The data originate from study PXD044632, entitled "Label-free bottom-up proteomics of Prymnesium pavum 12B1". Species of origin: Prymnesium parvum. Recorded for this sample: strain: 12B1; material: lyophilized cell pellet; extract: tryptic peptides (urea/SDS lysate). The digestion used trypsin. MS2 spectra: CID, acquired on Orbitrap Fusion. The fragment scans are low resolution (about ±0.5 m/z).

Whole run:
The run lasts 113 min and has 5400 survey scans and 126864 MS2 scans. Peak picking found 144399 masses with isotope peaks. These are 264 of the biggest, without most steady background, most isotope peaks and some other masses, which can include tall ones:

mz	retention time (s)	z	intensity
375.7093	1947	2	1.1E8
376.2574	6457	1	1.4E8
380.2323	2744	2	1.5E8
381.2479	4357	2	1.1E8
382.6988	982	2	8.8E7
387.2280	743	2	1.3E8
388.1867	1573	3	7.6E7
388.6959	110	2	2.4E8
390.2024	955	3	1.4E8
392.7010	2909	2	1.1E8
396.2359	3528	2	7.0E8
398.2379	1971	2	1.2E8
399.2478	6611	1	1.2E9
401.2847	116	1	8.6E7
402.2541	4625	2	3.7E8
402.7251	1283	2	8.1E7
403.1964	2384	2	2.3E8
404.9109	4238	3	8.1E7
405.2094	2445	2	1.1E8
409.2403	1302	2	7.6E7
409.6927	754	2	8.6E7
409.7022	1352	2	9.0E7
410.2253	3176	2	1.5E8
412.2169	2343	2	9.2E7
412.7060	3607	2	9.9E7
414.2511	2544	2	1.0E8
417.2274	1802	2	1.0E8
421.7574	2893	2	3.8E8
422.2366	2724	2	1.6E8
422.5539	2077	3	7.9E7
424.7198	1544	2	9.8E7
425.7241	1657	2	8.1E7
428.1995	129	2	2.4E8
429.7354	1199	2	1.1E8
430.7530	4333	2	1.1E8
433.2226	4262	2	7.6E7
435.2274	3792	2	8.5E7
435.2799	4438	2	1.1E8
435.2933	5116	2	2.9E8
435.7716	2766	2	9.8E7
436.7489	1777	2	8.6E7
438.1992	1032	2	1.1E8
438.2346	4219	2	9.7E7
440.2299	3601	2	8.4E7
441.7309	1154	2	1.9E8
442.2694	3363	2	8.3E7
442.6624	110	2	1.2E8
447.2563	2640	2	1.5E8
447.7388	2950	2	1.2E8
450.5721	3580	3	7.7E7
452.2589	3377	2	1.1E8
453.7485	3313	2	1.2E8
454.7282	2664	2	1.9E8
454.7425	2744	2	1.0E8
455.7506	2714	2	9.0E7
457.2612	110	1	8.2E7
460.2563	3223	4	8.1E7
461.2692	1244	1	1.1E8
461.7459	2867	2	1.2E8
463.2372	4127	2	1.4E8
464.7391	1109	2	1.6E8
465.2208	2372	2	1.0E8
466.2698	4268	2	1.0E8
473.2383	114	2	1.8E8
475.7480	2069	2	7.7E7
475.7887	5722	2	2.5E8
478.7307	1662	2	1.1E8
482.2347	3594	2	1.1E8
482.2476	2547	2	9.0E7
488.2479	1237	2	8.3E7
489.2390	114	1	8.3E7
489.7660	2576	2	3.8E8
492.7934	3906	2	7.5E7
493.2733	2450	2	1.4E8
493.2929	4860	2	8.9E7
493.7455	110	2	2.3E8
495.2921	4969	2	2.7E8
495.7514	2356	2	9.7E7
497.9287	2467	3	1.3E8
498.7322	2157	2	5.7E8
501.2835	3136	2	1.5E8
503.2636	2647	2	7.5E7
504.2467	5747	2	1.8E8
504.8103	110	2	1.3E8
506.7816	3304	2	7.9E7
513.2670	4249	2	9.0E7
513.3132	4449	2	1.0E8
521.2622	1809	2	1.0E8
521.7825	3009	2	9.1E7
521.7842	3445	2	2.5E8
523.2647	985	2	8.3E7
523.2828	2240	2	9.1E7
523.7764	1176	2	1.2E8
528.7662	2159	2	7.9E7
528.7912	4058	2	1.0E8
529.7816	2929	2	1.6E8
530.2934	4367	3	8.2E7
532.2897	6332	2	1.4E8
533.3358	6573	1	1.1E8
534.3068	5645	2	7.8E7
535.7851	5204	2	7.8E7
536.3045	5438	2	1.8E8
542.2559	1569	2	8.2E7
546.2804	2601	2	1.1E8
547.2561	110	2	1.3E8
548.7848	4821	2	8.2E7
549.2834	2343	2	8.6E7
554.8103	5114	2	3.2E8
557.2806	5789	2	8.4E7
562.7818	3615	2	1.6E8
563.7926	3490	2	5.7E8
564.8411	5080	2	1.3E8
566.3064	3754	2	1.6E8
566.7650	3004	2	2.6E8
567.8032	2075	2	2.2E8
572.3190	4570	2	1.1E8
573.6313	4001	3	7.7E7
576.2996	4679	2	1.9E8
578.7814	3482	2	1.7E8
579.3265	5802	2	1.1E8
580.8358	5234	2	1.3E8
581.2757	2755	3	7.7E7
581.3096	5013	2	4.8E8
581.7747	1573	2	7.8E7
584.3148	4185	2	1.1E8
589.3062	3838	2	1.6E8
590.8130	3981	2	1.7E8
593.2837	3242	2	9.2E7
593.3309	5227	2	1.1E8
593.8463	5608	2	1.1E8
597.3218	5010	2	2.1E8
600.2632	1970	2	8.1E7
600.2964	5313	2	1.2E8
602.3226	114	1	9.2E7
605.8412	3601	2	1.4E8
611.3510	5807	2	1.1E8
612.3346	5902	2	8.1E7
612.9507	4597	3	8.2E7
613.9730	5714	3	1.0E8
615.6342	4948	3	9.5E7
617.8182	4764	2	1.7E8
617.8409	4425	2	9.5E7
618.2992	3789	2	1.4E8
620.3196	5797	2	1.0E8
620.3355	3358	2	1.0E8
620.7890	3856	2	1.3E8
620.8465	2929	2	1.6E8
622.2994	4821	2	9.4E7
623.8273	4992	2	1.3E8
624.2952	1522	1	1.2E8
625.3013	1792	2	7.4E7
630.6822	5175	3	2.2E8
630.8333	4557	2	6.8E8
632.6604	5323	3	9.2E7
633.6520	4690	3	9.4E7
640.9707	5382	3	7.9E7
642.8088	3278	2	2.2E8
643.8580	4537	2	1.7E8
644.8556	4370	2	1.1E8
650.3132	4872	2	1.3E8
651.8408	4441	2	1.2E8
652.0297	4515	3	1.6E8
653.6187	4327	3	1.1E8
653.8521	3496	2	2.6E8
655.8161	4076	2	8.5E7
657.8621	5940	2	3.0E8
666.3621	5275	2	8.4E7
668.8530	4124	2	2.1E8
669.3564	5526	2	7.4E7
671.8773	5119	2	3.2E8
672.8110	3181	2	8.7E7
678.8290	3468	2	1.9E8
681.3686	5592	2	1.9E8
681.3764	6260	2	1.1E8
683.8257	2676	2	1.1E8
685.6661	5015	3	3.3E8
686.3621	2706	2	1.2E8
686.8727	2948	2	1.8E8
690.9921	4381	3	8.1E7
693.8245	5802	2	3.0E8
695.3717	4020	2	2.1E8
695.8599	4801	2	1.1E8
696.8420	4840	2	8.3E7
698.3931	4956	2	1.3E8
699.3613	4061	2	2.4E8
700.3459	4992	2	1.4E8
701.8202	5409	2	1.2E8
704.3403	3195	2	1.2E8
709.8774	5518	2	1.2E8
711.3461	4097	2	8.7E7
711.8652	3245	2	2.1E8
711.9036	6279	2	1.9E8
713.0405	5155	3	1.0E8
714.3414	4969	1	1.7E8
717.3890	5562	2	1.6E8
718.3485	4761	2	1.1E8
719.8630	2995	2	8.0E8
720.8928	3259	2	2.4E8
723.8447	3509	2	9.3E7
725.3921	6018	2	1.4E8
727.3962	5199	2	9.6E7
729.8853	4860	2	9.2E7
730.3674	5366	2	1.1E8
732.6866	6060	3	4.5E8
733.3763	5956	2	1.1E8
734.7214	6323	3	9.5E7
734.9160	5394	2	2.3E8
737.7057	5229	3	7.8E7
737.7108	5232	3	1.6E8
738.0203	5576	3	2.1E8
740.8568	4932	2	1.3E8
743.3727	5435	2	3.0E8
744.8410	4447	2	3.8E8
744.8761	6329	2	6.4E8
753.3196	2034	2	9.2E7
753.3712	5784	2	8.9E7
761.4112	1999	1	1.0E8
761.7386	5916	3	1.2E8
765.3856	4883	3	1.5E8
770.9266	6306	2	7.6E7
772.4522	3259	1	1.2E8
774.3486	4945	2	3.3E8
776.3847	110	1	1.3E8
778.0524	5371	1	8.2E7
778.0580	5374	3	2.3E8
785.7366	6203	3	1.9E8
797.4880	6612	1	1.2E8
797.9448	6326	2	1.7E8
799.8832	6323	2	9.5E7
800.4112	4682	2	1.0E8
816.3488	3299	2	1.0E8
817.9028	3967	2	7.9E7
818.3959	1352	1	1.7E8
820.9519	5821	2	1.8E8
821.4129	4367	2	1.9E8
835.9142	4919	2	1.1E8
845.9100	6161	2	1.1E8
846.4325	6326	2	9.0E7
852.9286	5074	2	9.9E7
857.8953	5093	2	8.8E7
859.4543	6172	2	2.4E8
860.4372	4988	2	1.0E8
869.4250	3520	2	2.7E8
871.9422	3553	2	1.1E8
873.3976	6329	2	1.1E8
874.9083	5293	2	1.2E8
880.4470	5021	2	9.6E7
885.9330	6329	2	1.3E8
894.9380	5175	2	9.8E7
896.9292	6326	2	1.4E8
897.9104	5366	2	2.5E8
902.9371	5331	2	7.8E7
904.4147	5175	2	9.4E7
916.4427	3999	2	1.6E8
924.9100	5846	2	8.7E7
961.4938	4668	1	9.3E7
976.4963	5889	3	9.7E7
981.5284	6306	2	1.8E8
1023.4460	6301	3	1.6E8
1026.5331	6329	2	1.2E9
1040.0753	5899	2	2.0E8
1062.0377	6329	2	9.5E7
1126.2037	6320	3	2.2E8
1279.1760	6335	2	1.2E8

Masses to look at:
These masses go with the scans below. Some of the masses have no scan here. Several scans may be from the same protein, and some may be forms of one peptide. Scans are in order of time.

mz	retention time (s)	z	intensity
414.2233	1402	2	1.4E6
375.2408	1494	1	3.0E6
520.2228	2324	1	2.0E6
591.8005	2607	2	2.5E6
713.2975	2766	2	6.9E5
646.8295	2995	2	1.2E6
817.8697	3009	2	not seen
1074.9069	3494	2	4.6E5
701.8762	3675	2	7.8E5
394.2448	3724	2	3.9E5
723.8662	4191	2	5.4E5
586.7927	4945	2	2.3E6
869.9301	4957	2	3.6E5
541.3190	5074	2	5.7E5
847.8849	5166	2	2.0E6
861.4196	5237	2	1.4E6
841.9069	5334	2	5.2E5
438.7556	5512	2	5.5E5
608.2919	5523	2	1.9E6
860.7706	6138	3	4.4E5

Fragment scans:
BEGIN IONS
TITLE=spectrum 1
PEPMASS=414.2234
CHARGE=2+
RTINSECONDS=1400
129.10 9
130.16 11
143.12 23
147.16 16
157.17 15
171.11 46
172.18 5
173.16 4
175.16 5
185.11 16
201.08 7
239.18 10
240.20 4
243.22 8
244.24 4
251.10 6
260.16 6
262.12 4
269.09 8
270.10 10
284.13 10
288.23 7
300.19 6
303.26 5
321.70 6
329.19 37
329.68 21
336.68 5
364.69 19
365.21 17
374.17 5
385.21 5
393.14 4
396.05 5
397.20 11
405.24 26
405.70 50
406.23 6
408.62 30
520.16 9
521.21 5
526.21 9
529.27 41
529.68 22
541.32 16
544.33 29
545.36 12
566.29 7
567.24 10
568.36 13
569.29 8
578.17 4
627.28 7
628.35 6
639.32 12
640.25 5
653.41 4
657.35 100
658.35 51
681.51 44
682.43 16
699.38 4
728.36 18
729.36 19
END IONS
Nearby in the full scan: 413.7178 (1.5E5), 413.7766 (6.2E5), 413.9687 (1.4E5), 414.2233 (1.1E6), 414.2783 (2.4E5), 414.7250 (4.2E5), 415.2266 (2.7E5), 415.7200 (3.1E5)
Leading candidate: VALEMHK
ID confidence: high, 98%
Could also be: nothing close
From: 3-isopropylmalate dehydrogenase (AB1Y20_018906, A0AB34JRQ3)
Peaks accounted for:
y1-H2O: 129.10
y1-NH3: 130.16
a2: 143.12
y1: 147.16
b2: 171.11
y2 or b3: 284.13
y5++: 329.19
y6++: 364.69
y3-H2O: 397.20
precursor-H2O++: 405.24
b5-H2O or y4-H2O: 526.21
y4 or b5: 544.33
y5-H2O: 639.32
y5-H2O iso1: 640.25
a6: 653.41
y5: 657.35
y5 iso1: 658.35
b6: 681.51
b6 iso1: 682.43
y6: 728.36

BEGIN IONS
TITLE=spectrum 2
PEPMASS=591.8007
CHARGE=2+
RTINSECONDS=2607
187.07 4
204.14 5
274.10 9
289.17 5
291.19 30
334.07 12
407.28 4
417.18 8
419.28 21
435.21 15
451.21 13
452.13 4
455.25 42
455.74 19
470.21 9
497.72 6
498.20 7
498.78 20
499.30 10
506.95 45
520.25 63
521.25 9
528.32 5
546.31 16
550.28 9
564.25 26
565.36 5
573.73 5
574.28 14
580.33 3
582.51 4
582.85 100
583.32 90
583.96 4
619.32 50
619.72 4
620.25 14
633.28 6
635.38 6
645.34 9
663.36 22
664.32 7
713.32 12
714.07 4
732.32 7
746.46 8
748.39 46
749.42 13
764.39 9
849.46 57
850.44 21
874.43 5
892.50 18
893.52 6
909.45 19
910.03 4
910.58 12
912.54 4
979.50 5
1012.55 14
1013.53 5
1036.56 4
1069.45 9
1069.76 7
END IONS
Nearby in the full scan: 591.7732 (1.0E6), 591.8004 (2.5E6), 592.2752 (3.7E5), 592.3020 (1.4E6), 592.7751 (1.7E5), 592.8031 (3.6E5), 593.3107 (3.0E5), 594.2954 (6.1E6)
Leading candidate: LGYTEVTQSGK
ID confidence: high, 99%
Could also be: nothing close
From: Distal membrane arm assembly complex 2-like protein (AB1Y20_000306, A0AB34K5Y9)
Peaks accounted for:
y2-NH3: 187.07
y2: 204.14
y3-NH3: 274.10
y3: 291.19
b3: 334.07
a4: 407.28
b4-H2O: 417.18
y4: 419.28
b4: 435.21
y9++: 506.95
y5: 520.25
y5 iso1: 521.25
b5-H2O: 546.31
b5: 564.25
b5 iso1: 565.36
precursor-H2O++: 582.85
y6: 619.32
a6: 635.38
b6-H2O: 645.34
b6: 663.36
b6 iso1: 664.32
b7-H2O: 746.46
y7: 748.39
y7 iso1: 749.42
b7: 764.39
y8: 849.46
y8 iso1: 850.44
b8-H2O: 874.43
b8: 892.50
b8 iso1: 893.52
b9: 979.50
y9: 1012.55
y9 iso1: 1013.53
b10: 1036.56
y10: 1069.45

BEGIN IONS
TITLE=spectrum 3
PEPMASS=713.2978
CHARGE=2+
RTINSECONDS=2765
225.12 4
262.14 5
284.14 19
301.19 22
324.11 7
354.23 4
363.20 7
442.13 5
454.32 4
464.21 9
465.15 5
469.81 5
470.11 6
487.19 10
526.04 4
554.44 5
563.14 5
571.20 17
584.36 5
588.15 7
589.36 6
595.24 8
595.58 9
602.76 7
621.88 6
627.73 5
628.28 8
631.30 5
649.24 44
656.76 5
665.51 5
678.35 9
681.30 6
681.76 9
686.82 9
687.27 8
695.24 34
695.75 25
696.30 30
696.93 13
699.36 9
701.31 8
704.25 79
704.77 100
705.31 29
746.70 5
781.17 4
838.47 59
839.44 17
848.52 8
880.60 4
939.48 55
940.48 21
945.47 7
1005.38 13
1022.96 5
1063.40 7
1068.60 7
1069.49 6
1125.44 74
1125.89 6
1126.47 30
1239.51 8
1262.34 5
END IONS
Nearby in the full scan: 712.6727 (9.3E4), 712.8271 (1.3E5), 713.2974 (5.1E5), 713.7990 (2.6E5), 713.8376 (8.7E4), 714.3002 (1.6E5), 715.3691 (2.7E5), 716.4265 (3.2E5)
Leading candidate: WNGETGADMTTDK
ID confidence: high, 99%
Could also be: nothing close
From: Palmitoyl-protein thioesterase 1 (AB1Y20_023224, A0AB34JGC8)
Peaks accounted for:
y2: 262.14
b2-NH3: 284.14
b2: 301.19
y3: 363.20
y4: 464.21
b4: 487.19
b5-NH3: 571.20
b5: 588.15
y5: 595.58
b6-NH3: 628.28
b7-NH3: 699.36
precursor-H2O++: 704.77
y8: 838.47
y8 iso1: 839.44
y9: 939.48
y9 iso1: 940.48
b9-NH3: 945.47
b10: 1063.40
y10: 1068.60
y11: 1125.44
y12: 1239.51

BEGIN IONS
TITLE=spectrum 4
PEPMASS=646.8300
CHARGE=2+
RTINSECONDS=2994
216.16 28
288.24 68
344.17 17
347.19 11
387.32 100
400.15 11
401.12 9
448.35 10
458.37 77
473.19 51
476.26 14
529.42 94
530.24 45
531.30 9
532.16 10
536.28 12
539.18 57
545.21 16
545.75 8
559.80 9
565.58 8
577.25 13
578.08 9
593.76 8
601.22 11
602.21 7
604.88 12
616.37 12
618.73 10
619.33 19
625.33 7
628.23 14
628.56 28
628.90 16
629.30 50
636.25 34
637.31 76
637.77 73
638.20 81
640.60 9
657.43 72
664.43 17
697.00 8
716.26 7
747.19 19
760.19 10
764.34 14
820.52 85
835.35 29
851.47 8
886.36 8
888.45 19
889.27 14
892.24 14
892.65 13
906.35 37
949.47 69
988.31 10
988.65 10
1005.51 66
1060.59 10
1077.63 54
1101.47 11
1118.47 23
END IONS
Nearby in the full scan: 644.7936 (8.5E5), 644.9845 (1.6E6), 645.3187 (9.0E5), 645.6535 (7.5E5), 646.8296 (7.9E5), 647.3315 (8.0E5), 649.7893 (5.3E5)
Leading candidate: TNQEYQAAVLR
ID confidence: high, 99%
Could also be: nothing close
From: Thioredoxin domain-containing protein (AB1Y20_006812, A0AB34IYR4)
Peaks accounted for:
b2: 216.16
y2: 288.24
b3: 344.17
y3: 387.32
y4: 458.37
b4: 473.19
y5: 529.42
y9++: 539.18
b5-NH3: 619.33
b5: 636.25
precursor-H2O++: 638.20
y6: 657.43
b6: 764.34
y7: 820.52
b7: 835.35
b8-H2O: 888.45
b8: 906.35
y8: 949.47
b9: 1005.51
y9-NH3: 1060.59
y9: 1077.63
b10-NH3: 1101.47
b10: 1118.47

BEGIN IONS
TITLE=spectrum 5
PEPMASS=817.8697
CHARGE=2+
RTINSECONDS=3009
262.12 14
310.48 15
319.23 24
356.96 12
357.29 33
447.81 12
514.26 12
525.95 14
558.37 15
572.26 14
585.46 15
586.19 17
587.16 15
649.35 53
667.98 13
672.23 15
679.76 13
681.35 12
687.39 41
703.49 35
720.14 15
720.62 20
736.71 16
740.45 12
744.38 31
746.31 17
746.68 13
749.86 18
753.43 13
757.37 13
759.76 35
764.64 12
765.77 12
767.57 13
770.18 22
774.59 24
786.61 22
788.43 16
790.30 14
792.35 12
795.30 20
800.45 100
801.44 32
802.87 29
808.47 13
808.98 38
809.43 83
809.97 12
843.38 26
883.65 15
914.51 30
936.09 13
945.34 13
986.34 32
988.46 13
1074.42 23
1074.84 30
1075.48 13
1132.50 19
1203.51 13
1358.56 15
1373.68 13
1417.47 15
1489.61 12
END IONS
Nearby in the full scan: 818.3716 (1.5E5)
Leading candidate: FNGLEC(cam)AGHGTC(cam)IAK
ID confidence: high, 99%
Could also be: nothing close
From: EGF-like domain-containing protein (AB1Y20_006974, A0AB34IZL3)
Peaks accounted for:
b2: 262.12
b3: 319.23
y6: 649.35
y13++: 687.39
b6-H2O: 703.49
y14++: 744.38
y7: 786.61
b7: 792.35
precursor-H2O++: 808.98
y8: 843.38
y9: 914.51
b9: 986.34
y10: 1074.84
y11: 1203.51
y13: 1373.68
b13: 1417.47

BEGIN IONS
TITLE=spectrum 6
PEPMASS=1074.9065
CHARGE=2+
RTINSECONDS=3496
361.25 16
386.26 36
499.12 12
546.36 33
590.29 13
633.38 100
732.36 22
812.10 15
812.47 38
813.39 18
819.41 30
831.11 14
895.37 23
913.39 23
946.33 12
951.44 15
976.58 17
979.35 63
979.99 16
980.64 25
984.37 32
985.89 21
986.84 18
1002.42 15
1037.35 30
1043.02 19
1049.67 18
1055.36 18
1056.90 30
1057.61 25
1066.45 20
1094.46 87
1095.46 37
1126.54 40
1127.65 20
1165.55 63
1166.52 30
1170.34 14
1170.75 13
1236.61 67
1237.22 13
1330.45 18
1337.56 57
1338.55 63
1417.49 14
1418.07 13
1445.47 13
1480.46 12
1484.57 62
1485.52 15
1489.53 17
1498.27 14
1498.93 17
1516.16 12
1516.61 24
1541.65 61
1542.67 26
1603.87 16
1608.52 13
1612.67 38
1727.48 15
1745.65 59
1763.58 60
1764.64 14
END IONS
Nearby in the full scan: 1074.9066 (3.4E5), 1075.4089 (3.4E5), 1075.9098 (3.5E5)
Leading candidate: C(cam)SC(cam)EAGFTAADC(cam)SVSC(cam)PNR
ID confidence: high, 99%
Could also be: nothing close
From: EGF-like domain-containing protein (AB1Y20_006974, A0AB34IZL3)
Peaks accounted for:
y3: 386.26
y4: 546.36
b5-H2O: 590.29
y5: 633.38
y6: 732.36
b7: 812.47
b7 iso1: 813.39
y7: 819.41
b8-H2O: 895.37
b8: 913.39
y17++: 951.44
y8: 979.35
b9: 984.37
b10-H2O: 1037.35
b10: 1055.36
y9: 1094.46
y9 iso1: 1095.46
y10: 1165.55
y10 iso1: 1166.52
b11: 1170.34
y11: 1236.61
b12: 1330.45
y12: 1337.56
b13: 1417.49
y13: 1484.57
y13 iso1: 1485.52
b14: 1516.61
y14: 1541.65
y14 iso1: 1542.67
y15: 1612.67
b16-H2O: 1745.65
b16: 1763.58
b16 iso1: 1764.64

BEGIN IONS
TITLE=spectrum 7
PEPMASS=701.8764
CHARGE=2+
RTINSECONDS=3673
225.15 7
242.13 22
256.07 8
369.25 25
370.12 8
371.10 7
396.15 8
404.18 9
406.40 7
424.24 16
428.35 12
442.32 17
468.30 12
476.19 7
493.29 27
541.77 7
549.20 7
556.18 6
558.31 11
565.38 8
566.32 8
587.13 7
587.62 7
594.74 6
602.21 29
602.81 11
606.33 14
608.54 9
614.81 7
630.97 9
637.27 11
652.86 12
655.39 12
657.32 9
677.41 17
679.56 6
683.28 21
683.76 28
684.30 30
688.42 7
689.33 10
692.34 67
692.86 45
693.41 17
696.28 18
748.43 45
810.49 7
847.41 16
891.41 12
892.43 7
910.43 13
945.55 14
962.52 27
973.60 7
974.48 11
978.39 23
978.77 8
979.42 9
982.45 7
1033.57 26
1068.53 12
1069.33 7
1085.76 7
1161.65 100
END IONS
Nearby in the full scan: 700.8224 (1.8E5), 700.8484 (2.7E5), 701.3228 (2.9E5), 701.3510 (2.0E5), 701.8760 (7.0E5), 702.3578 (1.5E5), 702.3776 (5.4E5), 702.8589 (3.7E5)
Leading candidate: IQGAADVAAISASTK
ID confidence: high, 99%
Could also be: nothing close
From: Uncharacterized protein (AB1Y20_001019, A0AB34K9U9)
Peaks accounted for:
b2-NH3: 225.15
b2: 242.13
y4: 406.40
b5-NH3: 424.24
y5-NH3: 476.19
y5: 493.29
b6: 556.18
y6: 606.33
b7-H2O: 637.27
b7: 655.39
y7: 677.41
precursor-H2O++: 692.86
y8: 748.43
y9: 847.41
b10: 910.43
y10: 962.52
y11: 1033.57
b12: 1068.53
y13: 1161.65

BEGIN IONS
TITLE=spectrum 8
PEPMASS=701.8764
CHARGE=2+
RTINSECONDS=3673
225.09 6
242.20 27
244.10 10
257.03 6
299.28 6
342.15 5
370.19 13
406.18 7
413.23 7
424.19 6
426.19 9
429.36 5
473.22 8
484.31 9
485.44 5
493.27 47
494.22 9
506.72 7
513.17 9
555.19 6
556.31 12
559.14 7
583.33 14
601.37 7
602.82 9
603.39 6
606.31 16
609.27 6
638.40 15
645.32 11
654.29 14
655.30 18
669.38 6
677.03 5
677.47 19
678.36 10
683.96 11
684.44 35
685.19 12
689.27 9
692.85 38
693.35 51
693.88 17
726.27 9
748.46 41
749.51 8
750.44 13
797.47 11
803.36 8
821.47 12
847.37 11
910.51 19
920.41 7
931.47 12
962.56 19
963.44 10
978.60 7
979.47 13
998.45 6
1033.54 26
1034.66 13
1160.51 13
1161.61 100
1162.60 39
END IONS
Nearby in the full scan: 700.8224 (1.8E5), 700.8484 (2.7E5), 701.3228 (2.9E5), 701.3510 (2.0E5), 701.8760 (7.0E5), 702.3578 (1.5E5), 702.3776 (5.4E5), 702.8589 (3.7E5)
Same precursor as scan 7 and at about the same time. The peaks in common include that scan's y5, y6, y7, y8, y9, y10, y11 and y13.
Leading candidate: IQGAADVAAISASTK
ID confidence: high, 99%
Could also be: nothing close
From: Uncharacterized protein (AB1Y20_001019, A0AB34K9U9)
Peaks accounted for:
b2-NH3: 225.09
b2: 242.20
b3: 299.28
a4: 342.15
b4: 370.19
y4: 406.18
a5: 413.23
b5-NH3: 424.19
y5: 493.27
y5 iso1: 494.22
b6: 556.31
y6: 606.31
b7-NH3: 638.40
y14++: 645.32
b7: 655.30
y7: 677.47
y7 iso1: 678.36
precursor-H2O++: 693.35
b8: 726.27
y8: 748.46
y8 iso1: 749.51
b9: 797.47
y9: 847.37
b10: 910.51
y10: 962.56
y10 iso1: 963.44
b11-H2O: 979.47
y11: 1033.54
y11 iso1: 1034.66
y13: 1161.61
y13 iso1: 1162.60

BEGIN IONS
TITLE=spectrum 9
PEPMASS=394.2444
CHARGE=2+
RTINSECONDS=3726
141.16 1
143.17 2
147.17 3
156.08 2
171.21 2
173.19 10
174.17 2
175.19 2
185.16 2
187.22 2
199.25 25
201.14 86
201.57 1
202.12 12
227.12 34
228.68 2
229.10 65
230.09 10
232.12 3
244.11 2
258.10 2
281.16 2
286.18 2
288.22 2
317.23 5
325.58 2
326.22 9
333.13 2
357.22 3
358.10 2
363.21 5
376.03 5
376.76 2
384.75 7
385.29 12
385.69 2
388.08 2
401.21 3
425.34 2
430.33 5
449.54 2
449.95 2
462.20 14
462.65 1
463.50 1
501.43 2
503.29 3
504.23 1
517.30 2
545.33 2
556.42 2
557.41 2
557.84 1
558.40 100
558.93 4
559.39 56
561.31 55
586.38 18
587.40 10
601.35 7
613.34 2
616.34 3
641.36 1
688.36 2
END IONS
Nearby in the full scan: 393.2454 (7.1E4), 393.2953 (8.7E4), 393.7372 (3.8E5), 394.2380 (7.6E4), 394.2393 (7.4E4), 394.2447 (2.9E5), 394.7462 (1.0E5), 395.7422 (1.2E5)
Leading candidate: LLVVMGR
ID confidence: high, 98%
Could also be: nothing close
From: monogalactosyldiacylglycerol synthase (AB1Y20_007868, A0AB34IUY2)
Peaks accounted for:
y1: 175.19
a2: 199.25
b2: 227.12
y2: 232.12
y5++: 281.16
b3: 326.22
y3: 363.21
precursor-H2O++: 385.29
b4: 425.34
y4: 462.20
b5: 556.42
y5: 561.31
b6: 613.34

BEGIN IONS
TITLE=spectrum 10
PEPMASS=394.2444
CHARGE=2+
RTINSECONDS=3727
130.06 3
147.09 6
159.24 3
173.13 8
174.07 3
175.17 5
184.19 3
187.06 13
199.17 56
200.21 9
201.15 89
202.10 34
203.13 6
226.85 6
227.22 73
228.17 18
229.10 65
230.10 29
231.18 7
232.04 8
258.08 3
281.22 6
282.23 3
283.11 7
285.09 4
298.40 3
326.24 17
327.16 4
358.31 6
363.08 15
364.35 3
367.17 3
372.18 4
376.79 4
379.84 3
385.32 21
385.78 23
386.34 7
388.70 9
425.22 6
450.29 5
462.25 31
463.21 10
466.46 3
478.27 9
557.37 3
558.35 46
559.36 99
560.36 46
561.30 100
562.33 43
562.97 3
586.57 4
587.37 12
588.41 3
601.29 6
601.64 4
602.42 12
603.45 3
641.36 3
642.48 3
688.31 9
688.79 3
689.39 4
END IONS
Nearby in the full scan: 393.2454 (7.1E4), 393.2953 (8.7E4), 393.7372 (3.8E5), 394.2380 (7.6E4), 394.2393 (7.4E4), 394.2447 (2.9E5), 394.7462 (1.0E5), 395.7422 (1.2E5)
Same precursor as scan 9 and at about the same time. The peaks in common include that scan's b2, b3, b4, y1, y2, y3, y4 and y5.
Leading candidate: LLVVMGR
ID confidence: high, 98%
Could also be: nothing close
From: monogalactosyldiacylglycerol synthase (AB1Y20_007868, A0AB34IUY2)
Peaks accounted for:
y1: 175.17
a2: 199.17
b2: 227.22
y2: 232.04
b3: 326.24
y3: 363.08
precursor-H2O++: 385.32
b4: 425.22
y4: 462.25
y4 iso1: 463.21
y5: 561.30
y5 iso1: 562.33

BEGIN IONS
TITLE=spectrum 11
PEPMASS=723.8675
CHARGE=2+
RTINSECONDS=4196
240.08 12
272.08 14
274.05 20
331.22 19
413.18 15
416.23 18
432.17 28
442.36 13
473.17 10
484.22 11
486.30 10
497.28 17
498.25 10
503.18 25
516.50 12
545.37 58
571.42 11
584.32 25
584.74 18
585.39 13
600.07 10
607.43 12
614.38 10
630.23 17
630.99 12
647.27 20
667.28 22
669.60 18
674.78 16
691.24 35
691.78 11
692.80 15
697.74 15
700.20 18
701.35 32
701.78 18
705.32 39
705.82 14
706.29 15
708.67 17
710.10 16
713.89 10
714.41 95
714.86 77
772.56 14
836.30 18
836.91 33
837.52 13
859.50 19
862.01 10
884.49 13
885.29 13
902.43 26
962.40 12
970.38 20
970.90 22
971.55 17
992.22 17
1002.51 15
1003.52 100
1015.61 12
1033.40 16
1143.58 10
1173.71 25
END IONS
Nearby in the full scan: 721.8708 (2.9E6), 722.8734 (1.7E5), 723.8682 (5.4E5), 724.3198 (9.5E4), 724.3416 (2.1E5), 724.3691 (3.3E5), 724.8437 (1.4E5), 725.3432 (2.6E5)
Leading candidate: LC(cam)GIGSSAGVLQER
ID confidence: high, 99%
Could also be: nothing close
From: Uncharacterized protein (AB1Y20_020850, A0AB34K0L1)
Peaks accounted for:
b2: 274.05
b3: 331.22
a4: 416.23
y3: 432.17
y4: 545.37
y6: 701.35
precursor-H2O++: 714.41
y7: 772.56
y8: 859.50
b10-H2O: 884.49
b10: 902.43
y10: 1003.52
b11: 1015.61
b12: 1143.58
y12: 1173.71

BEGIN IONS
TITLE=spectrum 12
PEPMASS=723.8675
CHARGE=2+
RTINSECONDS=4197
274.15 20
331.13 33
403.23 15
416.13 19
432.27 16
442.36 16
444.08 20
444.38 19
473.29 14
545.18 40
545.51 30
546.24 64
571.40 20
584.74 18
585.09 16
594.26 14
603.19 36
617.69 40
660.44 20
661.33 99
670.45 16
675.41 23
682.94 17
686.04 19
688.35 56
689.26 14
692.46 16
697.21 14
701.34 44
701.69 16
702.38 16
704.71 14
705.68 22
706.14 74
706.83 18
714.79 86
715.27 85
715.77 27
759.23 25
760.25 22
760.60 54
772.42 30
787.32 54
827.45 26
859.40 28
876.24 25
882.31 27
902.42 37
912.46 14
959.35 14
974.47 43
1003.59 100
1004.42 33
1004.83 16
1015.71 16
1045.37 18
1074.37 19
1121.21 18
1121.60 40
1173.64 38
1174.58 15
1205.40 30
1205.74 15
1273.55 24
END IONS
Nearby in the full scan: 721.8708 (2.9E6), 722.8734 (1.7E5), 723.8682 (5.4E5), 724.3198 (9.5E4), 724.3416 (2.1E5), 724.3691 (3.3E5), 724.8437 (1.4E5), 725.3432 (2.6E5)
Same precursor as scan 11 and at about the same time. Recurring here: that scan's b10, y3, y4, y6, y7, y8, y10 and y12.
Leading candidate: LC(cam)GIGSSAGVLQER
ID confidence: high, 99%
Could also be: nothing close
From: Uncharacterized protein (AB1Y20_020850, A0AB34K0L1)
Peaks accounted for:
b2: 274.15
b3: 331.13
a4: 416.13
y3: 432.27
b4: 444.08
a5: 473.29
y4: 545.18
b7: 675.41
y6: 701.34
precursor-H2O++: 714.79
y7: 772.42
y8: 859.40
b10: 902.42
y10: 1003.59
y10 iso1: 1004.42
y12: 1173.64
y12 iso1: 1174.58

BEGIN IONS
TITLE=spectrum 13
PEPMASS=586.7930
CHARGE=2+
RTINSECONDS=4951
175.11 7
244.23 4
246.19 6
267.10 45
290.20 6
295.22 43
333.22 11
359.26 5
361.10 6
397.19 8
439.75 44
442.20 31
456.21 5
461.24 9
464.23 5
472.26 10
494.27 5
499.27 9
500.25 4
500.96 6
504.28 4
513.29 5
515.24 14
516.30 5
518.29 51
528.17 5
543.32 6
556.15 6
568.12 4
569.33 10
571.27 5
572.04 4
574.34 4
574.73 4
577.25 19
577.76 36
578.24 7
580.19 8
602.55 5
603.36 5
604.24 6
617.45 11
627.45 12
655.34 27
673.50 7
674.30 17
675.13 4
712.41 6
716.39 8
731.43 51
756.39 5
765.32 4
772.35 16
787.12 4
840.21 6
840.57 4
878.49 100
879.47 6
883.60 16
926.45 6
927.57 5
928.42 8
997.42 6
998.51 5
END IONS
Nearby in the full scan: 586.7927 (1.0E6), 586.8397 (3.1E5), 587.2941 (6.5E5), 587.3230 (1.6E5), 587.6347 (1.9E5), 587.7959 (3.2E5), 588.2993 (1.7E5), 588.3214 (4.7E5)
Leading candidate: FFFGGVGQGTR
ID confidence: high, 99%
Could also be: nothing close
From: 3-hydroxyisobutyrate dehydrogenase (AB1Y20_001910, A0AB34J7C1)
Peaks accounted for:
y1: 175.11
a2: 267.10
b2: 295.22
y3: 333.22
y9++: 439.75
b3: 442.20
y4: 461.24
b4: 499.27
y10++: 513.29
y5: 518.29
precursor-H2O++: 577.76
y6: 617.45
a6: 627.45
b6: 655.34
y7: 674.30
y7 iso1: 675.13
b7: 712.41
y8: 731.43
b8: 840.57
y9: 878.49
b10: 998.51

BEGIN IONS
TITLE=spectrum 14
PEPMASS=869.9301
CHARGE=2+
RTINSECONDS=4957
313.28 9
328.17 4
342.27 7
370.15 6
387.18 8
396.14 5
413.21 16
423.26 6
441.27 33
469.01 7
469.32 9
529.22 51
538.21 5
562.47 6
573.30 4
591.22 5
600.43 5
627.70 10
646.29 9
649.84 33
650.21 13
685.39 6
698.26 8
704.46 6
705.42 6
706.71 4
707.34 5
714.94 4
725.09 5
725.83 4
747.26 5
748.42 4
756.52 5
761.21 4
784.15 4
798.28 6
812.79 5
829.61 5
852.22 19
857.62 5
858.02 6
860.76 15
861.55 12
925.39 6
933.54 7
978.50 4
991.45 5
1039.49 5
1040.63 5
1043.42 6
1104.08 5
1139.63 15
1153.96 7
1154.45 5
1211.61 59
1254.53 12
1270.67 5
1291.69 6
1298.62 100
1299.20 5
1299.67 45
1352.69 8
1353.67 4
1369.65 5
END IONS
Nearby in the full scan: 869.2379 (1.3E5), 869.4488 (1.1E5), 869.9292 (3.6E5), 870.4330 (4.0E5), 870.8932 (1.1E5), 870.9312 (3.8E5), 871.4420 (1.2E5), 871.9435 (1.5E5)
Leading candidate: GGLAAAPPLMVDGPAGC(cam)GK
ID confidence: high, 99%
Could also be: nothing close
From: Small ribosomal subunit protein mS29 (AB1Y20_012110, A0AB34IPZ9)
Peaks accounted for:
a5: 342.27
b5: 370.15
a6: 413.21
b6-H2O: 423.26
b6: 441.27
b7: 538.21
y7: 646.29
y13++: 649.84
y14++: 685.39
y16++: 756.52
y8: 761.21
precursor-H2O++: 860.76
b11: 978.50
y10: 991.45
y13: 1298.62
y14-NH3: 1352.69
y14-NH3 iso1: 1353.67
y14: 1369.65

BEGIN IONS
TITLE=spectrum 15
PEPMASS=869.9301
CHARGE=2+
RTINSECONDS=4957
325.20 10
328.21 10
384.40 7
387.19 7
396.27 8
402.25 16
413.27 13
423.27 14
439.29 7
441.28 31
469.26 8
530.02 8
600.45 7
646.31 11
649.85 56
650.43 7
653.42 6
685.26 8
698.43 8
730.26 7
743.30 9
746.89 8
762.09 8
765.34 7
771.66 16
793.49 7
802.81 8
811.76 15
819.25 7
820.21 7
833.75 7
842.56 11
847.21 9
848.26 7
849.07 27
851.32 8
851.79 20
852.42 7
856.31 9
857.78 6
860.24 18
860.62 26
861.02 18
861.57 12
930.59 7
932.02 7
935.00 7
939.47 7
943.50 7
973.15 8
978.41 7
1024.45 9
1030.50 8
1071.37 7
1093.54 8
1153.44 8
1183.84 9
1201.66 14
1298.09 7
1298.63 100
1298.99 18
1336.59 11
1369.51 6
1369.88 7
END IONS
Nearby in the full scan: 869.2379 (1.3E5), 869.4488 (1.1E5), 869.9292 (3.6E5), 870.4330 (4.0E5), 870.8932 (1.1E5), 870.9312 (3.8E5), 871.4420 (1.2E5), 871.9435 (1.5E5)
Same precursor as scan 14 and at about the same time. Shared peaks include that scan's b6, b11, y7, y13, y13++, y14 and y14++.
Leading candidate: GGLAAAPPLMVDGPAGC(cam)GK
ID confidence: fairly high, 90%
Could also be: nothing close
From: Small ribosomal subunit protein mS29 (AB1Y20_012110, A0AB34IPZ9)
Peaks accounted for:
a6: 413.27
b6-H2O: 423.27
b6: 441.28
y7: 646.31
y13++: 649.85
y14++: 685.26
y8-H2O: 743.30
y9: 860.24
b11: 978.41
b12: 1093.54
y12: 1201.66
y13: 1298.63
y14: 1369.88

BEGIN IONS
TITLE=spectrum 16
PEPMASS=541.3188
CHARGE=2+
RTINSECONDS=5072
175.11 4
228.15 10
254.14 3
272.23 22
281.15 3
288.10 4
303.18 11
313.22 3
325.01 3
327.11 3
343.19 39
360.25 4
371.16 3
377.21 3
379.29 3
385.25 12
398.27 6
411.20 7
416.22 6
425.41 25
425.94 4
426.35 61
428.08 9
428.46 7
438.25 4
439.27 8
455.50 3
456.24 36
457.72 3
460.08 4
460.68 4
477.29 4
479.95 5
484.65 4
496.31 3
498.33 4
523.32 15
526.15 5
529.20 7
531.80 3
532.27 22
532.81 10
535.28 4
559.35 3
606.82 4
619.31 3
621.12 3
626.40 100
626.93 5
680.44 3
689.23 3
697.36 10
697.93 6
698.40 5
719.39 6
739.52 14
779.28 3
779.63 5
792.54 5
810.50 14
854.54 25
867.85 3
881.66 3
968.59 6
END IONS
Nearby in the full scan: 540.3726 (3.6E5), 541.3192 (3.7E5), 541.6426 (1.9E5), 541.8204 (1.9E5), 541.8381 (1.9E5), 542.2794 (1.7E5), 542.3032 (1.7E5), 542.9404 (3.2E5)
Leading candidate: INDLPLLGAR
ID confidence: high, 99%
Could also be: nothing close
From: monogalactosyldiacylglycerol synthase (AB1Y20_007868, A0AB34IUY2)
Peaks accounted for:
y1: 175.11
b2: 228.15
y3: 303.18
b3: 343.19
y4-H2O: 398.27
y4: 416.22
b4-H2O: 438.25
b4-NH3: 439.27
b4: 456.24
precursor-H2O++: 532.27
b5-H2O: 535.28
y6: 626.40
y7: 739.52
y8: 854.54
y9: 968.59

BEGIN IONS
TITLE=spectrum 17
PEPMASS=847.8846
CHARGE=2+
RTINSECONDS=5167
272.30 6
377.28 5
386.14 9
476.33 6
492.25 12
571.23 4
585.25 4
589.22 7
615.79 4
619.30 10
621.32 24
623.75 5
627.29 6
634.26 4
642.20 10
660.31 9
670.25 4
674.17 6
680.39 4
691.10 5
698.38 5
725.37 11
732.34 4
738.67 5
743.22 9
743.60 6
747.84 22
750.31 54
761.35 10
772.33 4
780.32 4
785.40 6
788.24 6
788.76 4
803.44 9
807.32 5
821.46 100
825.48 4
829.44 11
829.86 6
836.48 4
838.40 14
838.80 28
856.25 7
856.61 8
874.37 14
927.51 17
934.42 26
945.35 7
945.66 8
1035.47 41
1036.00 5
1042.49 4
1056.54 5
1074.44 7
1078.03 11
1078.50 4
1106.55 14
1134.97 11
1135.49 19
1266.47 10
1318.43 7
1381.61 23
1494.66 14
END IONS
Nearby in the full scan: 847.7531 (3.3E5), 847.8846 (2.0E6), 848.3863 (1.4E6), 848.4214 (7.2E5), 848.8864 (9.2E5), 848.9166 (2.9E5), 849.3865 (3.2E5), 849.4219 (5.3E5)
Leading candidate: TVIDC(cam)ATLAEEDMAR
ID confidence: high, 99%
Could also be: nothing close
From: 3-hydroxyisobutyrate dehydrogenase (AB1Y20_001910, A0AB34J7C1)
Peaks accounted for:
y3: 377.28
y4: 492.25
b5-H2O: 571.23
b5: 589.22
y5: 621.32
b6-H2O: 642.20
b6: 660.31
y6-H2O: 732.34
y13++: 747.84
y6: 750.31
b7: 761.35
y7: 821.46
precursor-H2O++: 838.80
b8: 874.37
b9-H2O: 927.51
y8: 934.42
b9: 945.35
y9: 1035.47
b10-H2O: 1056.54
b10: 1074.44
y10: 1106.55
y11: 1266.47
y12: 1381.61
y13: 1494.66

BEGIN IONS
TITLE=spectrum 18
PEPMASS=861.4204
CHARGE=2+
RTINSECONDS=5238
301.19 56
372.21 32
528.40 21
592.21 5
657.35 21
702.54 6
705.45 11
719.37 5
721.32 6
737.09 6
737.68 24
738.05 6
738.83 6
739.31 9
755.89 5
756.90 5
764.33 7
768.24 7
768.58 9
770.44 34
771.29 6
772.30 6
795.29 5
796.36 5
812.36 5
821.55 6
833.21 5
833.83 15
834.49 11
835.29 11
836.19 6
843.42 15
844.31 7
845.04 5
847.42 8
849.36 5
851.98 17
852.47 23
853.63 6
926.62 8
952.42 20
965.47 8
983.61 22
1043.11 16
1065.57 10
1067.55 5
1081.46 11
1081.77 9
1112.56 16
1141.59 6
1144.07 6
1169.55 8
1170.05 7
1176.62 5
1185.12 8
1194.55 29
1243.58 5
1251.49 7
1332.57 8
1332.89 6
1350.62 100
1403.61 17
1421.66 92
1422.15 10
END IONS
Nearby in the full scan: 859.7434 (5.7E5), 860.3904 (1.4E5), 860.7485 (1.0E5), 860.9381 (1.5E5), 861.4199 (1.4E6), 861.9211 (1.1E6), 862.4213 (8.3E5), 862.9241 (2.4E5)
Leading candidate: SVYEMEGGVLEGVAPGK
ID confidence: high, 99%
Could also be: nothing close
From: 3-hydroxyisobutyrate dehydrogenase (AB1Y20_001910, A0AB34J7C1)
Peaks accounted for:
y3: 301.19
y4: 372.21
y6: 528.40
b5-H2O: 592.21
y7: 657.35
b6-H2O: 721.32
b6: 739.31
y15++: 768.58
y8: 770.44
y8 iso1: 771.29
b7: 796.36
y10: 926.62
b9: 952.42
y11-H2O: 965.47
y11: 983.61
b10: 1065.57
y12: 1112.56
b11-H2O: 1176.62
b11: 1194.55
y13: 1243.58
b12: 1251.49
b13-H2O: 1332.57
b13: 1350.62
b14-H2O: 1403.61
b14: 1421.66

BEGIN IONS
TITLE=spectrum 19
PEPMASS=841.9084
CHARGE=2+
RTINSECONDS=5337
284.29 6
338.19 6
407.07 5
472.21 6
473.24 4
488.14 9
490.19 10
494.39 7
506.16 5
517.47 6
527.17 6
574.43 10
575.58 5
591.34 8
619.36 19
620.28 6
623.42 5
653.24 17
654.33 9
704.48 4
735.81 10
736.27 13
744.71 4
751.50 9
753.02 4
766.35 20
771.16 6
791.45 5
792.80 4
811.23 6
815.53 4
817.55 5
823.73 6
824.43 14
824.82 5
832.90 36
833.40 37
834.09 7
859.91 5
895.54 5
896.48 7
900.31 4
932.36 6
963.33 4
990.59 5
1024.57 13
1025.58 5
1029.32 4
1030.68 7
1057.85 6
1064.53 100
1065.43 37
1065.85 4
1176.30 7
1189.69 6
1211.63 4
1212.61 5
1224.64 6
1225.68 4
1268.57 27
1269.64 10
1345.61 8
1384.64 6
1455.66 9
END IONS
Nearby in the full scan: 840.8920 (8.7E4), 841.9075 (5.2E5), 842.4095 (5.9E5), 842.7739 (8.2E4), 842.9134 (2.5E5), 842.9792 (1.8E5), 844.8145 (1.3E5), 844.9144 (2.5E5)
Leading candidate: VIAMGFPSEGAEGVYR
ID confidence: high, 99%
Could also be: nothing close
From: Phosphatidylinositol-3,4,5-trisphosphate 3-phosphatase (AB1Y20_013667, A0AB34IIK2)
Peaks accounted for:
b3: 284.29
y2: 338.19
b5: 472.21
y4: 494.39
a6: 591.34
b6: 619.36
b6 iso1: 620.28
y5: 623.42
y14++: 736.27
y7: 751.50
precursor-H2O++: 833.40
b9: 932.36
y10: 1064.53
y10 iso1: 1065.43
b12: 1189.69
y11: 1211.63
y12: 1268.57
y12 iso1: 1269.64
b14: 1345.61

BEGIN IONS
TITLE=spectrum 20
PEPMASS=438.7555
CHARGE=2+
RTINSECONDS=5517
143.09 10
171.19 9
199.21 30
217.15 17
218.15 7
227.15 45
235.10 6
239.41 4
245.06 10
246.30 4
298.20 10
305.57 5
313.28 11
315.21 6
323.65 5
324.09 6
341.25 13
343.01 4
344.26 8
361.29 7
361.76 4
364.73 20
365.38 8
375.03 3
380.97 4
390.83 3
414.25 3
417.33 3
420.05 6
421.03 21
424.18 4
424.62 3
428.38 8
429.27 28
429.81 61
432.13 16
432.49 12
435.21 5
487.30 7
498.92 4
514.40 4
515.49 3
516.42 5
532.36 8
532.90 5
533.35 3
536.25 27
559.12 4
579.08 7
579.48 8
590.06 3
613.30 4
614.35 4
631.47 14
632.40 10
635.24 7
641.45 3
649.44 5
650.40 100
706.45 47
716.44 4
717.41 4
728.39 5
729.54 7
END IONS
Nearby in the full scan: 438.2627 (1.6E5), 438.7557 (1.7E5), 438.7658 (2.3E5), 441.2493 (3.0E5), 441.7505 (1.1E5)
Leading candidate: ILAFAWR
ID confidence: fairly high, 95%
Could also be: nothing close
From: monogalactosyldiacylglycerol synthase (AB1Y20_007868, A0AB34IUY2)
Peaks accounted for:
a2: 199.21
b2: 227.15
b3: 298.20
y2-NH3: 344.26
y2: 361.29
y3-H2O: 414.25
precursor-H2O++: 429.81
y3: 432.13
b5: 516.42
y5: 650.40

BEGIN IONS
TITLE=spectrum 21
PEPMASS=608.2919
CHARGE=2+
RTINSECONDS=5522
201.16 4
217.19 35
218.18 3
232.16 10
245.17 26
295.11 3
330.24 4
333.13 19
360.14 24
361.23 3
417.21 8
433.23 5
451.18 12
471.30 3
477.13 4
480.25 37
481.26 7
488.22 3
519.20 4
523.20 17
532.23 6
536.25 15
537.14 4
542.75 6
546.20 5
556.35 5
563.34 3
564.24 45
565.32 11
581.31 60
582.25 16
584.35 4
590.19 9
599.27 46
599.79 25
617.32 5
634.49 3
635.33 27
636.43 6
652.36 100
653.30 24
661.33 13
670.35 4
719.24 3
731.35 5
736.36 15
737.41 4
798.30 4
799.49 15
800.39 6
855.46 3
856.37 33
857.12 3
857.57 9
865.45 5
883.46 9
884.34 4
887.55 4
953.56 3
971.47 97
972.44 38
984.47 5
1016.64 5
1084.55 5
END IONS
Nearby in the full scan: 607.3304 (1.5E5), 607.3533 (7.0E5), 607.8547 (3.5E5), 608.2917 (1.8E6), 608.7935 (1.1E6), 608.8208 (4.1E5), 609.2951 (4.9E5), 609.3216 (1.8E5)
Leading candidate: MLDGFATFTGR
ID confidence: high, 99%
Could also be: nothing close
From: ATP-dependent Clp protease proteolytic subunit (AB1Y20_017738, A0AB34JQA1)
Peaks accounted for:
a2: 217.19
y2: 232.16
b2: 245.17
y3: 333.13
b3: 360.14
b3 iso1: 361.23
b4: 417.21
y4: 480.25
y4 iso1: 481.26
a5: 536.25
y10++: 542.75
b5-H2O: 546.20
y5-H2O: 563.34
b5: 564.24
b5 iso1: 565.32
y5: 581.31
y5 iso1: 582.25
precursor-H2O++: 599.27
b6-H2O: 617.32
b6: 635.33
b6 iso1: 636.43
y6: 652.36
y6 iso1: 653.30
b7: 736.36
b7 iso1: 737.41
y7: 799.49
y7 iso1: 800.39
a8: 855.46
y8: 856.37
b8-H2O: 865.45
b8: 883.46
b8 iso1: 884.34
y9: 971.47
y9 iso1: 972.44
b9: 984.47
y10: 1084.55

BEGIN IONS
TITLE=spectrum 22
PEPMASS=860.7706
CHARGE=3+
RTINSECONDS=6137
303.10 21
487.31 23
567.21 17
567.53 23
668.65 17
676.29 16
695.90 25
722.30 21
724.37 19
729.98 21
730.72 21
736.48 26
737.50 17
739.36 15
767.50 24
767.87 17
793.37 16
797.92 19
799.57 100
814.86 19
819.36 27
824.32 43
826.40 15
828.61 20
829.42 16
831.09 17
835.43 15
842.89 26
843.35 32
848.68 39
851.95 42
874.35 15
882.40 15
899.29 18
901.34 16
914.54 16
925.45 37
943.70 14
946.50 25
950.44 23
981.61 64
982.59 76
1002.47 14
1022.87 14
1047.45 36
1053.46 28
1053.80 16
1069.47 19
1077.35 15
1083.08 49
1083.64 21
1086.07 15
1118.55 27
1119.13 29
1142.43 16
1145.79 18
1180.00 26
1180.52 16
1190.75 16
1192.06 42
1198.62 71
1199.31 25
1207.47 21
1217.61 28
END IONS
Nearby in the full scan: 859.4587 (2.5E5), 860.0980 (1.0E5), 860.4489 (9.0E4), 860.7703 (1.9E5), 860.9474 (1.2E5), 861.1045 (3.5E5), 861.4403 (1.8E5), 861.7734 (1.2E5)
Leading candidate: AIC(cam)AASDAILFGSIGGPVEEQHLPK
ID confidence: fairly high, 90%
Could also be: nothing close
From: 3-isopropylmalate dehydrogenase (AB1Y20_018906, A0AB34JRQ3)
Peaks accounted for:
b5: 487.31
y10++ or b11++: 567.53
y13++ or b14++: 695.90
y14++ or b15++: 724.37
y15++: 797.92
y23+++: 799.57
y18++: 946.50
y20++: 1047.45
y21++: 1083.08
y22++: 1118.55
y11 or b12: 1190.75
y23++: 1198.62
b24++: 1217.61

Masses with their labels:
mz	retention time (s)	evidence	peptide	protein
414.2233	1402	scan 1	VALEMHK	3-isopropylmalate dehydrogenase (A0AB34JRQ3)
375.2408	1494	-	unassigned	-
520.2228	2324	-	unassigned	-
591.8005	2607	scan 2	LGYTEVTQSGK	Distal membrane arm assembly complex 2-like protein (A0AB34K5Y9)
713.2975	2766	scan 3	WNGETGADMTTDK	Palmitoyl-protein thioesterase 1 (A0AB34JGC8)
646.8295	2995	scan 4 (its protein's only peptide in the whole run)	TNQEYQAAVLR	Thioredoxin domain-containing protein (A0AB34IYR4) (rests on one peptide)
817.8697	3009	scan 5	FNGLEC(cam)AGHGTC(cam)IAK	EGF-like domain-containing protein (A0AB34IZL3)
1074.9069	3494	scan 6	C(cam)SC(cam)EAGFTAADC(cam)SVSC(cam)PNR	EGF-like domain-containing protein (A0AB34IZL3)
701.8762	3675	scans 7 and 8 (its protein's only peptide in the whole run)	IQGAADVAAISASTK	Uncharacterized protein (A0AB34K9U9) (rests on one peptide)
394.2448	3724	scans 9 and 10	LLVVMGR	monogalactosyldiacylglycerol synthase (A0AB34IUY2)
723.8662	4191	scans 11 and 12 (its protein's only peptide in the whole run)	LC(cam)GIGSSAGVLQER	Uncharacterized protein (A0AB34K0L1) (rests on one peptide)
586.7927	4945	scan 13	FFFGGVGQGTR	3-hydroxyisobutyrate dehydrogenase (A0AB34J7C1)
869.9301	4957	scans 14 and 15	GGLAAAPPLMVDGPAGC(cam)GK	Small ribosomal subunit protein mS29 (A0AB34IPZ9)
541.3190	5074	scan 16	INDLPLLGAR	monogalactosyldiacylglycerol synthase (A0AB34IUY2)
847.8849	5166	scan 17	TVIDC(cam)ATLAEEDMAR	3-hydroxyisobutyrate dehydrogenase (A0AB34J7C1)
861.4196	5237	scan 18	SVYEMEGGVLEGVAPGK	3-hydroxyisobutyrate dehydrogenase (A0AB34J7C1)
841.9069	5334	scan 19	VIAMGFPSEGAEGVYR	Phosphatidylinositol-3,4,5-trisphosphate 3-phosphatase (A0AB34IIK2)
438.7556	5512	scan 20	ILAFAWR	monogalactosyldiacylglycerol synthase (A0AB34IUY2)
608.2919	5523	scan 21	MLDGFATFTGR	ATP-dependent Clp protease proteolytic subunit (A0AB34JQA1)
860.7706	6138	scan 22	AIC(cam)AASDAILFGSIGGPVEEQHLPK	3-isopropylmalate dehydrogenase (A0AB34JRQ3)

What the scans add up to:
- Scans 1 and 22: 2 peptides of 3-isopropylmalate dehydrogenase (AB1Y20_018906, A0AB34JRQ3). These scans cover residues 84-108 and 225-231 of its 378 residues.
- Scans 5 and 6: 2 peptides of EGF-like domain-containing protein (AB1Y20_006974, A0AB34IZL3). These scans cover residues 32-46 and 697-715 of its 757 residues.
- Scans 9, 10, 16 and 20: 3 peptides of monogalactosyldiacylglycerol synthase (AB1Y20_007868, A0AB34IUY2). These scans cover residues 101-107, 413-419 and 502-511 of its 558 residues.
- Scans 13, 17 and 18: 3 peptides of 3-hydroxyisobutyrate dehydrogenase (AB1Y20_001910, A0AB34J7C1). These scans cover residues 77-108 and 163-173 of its 293 residues.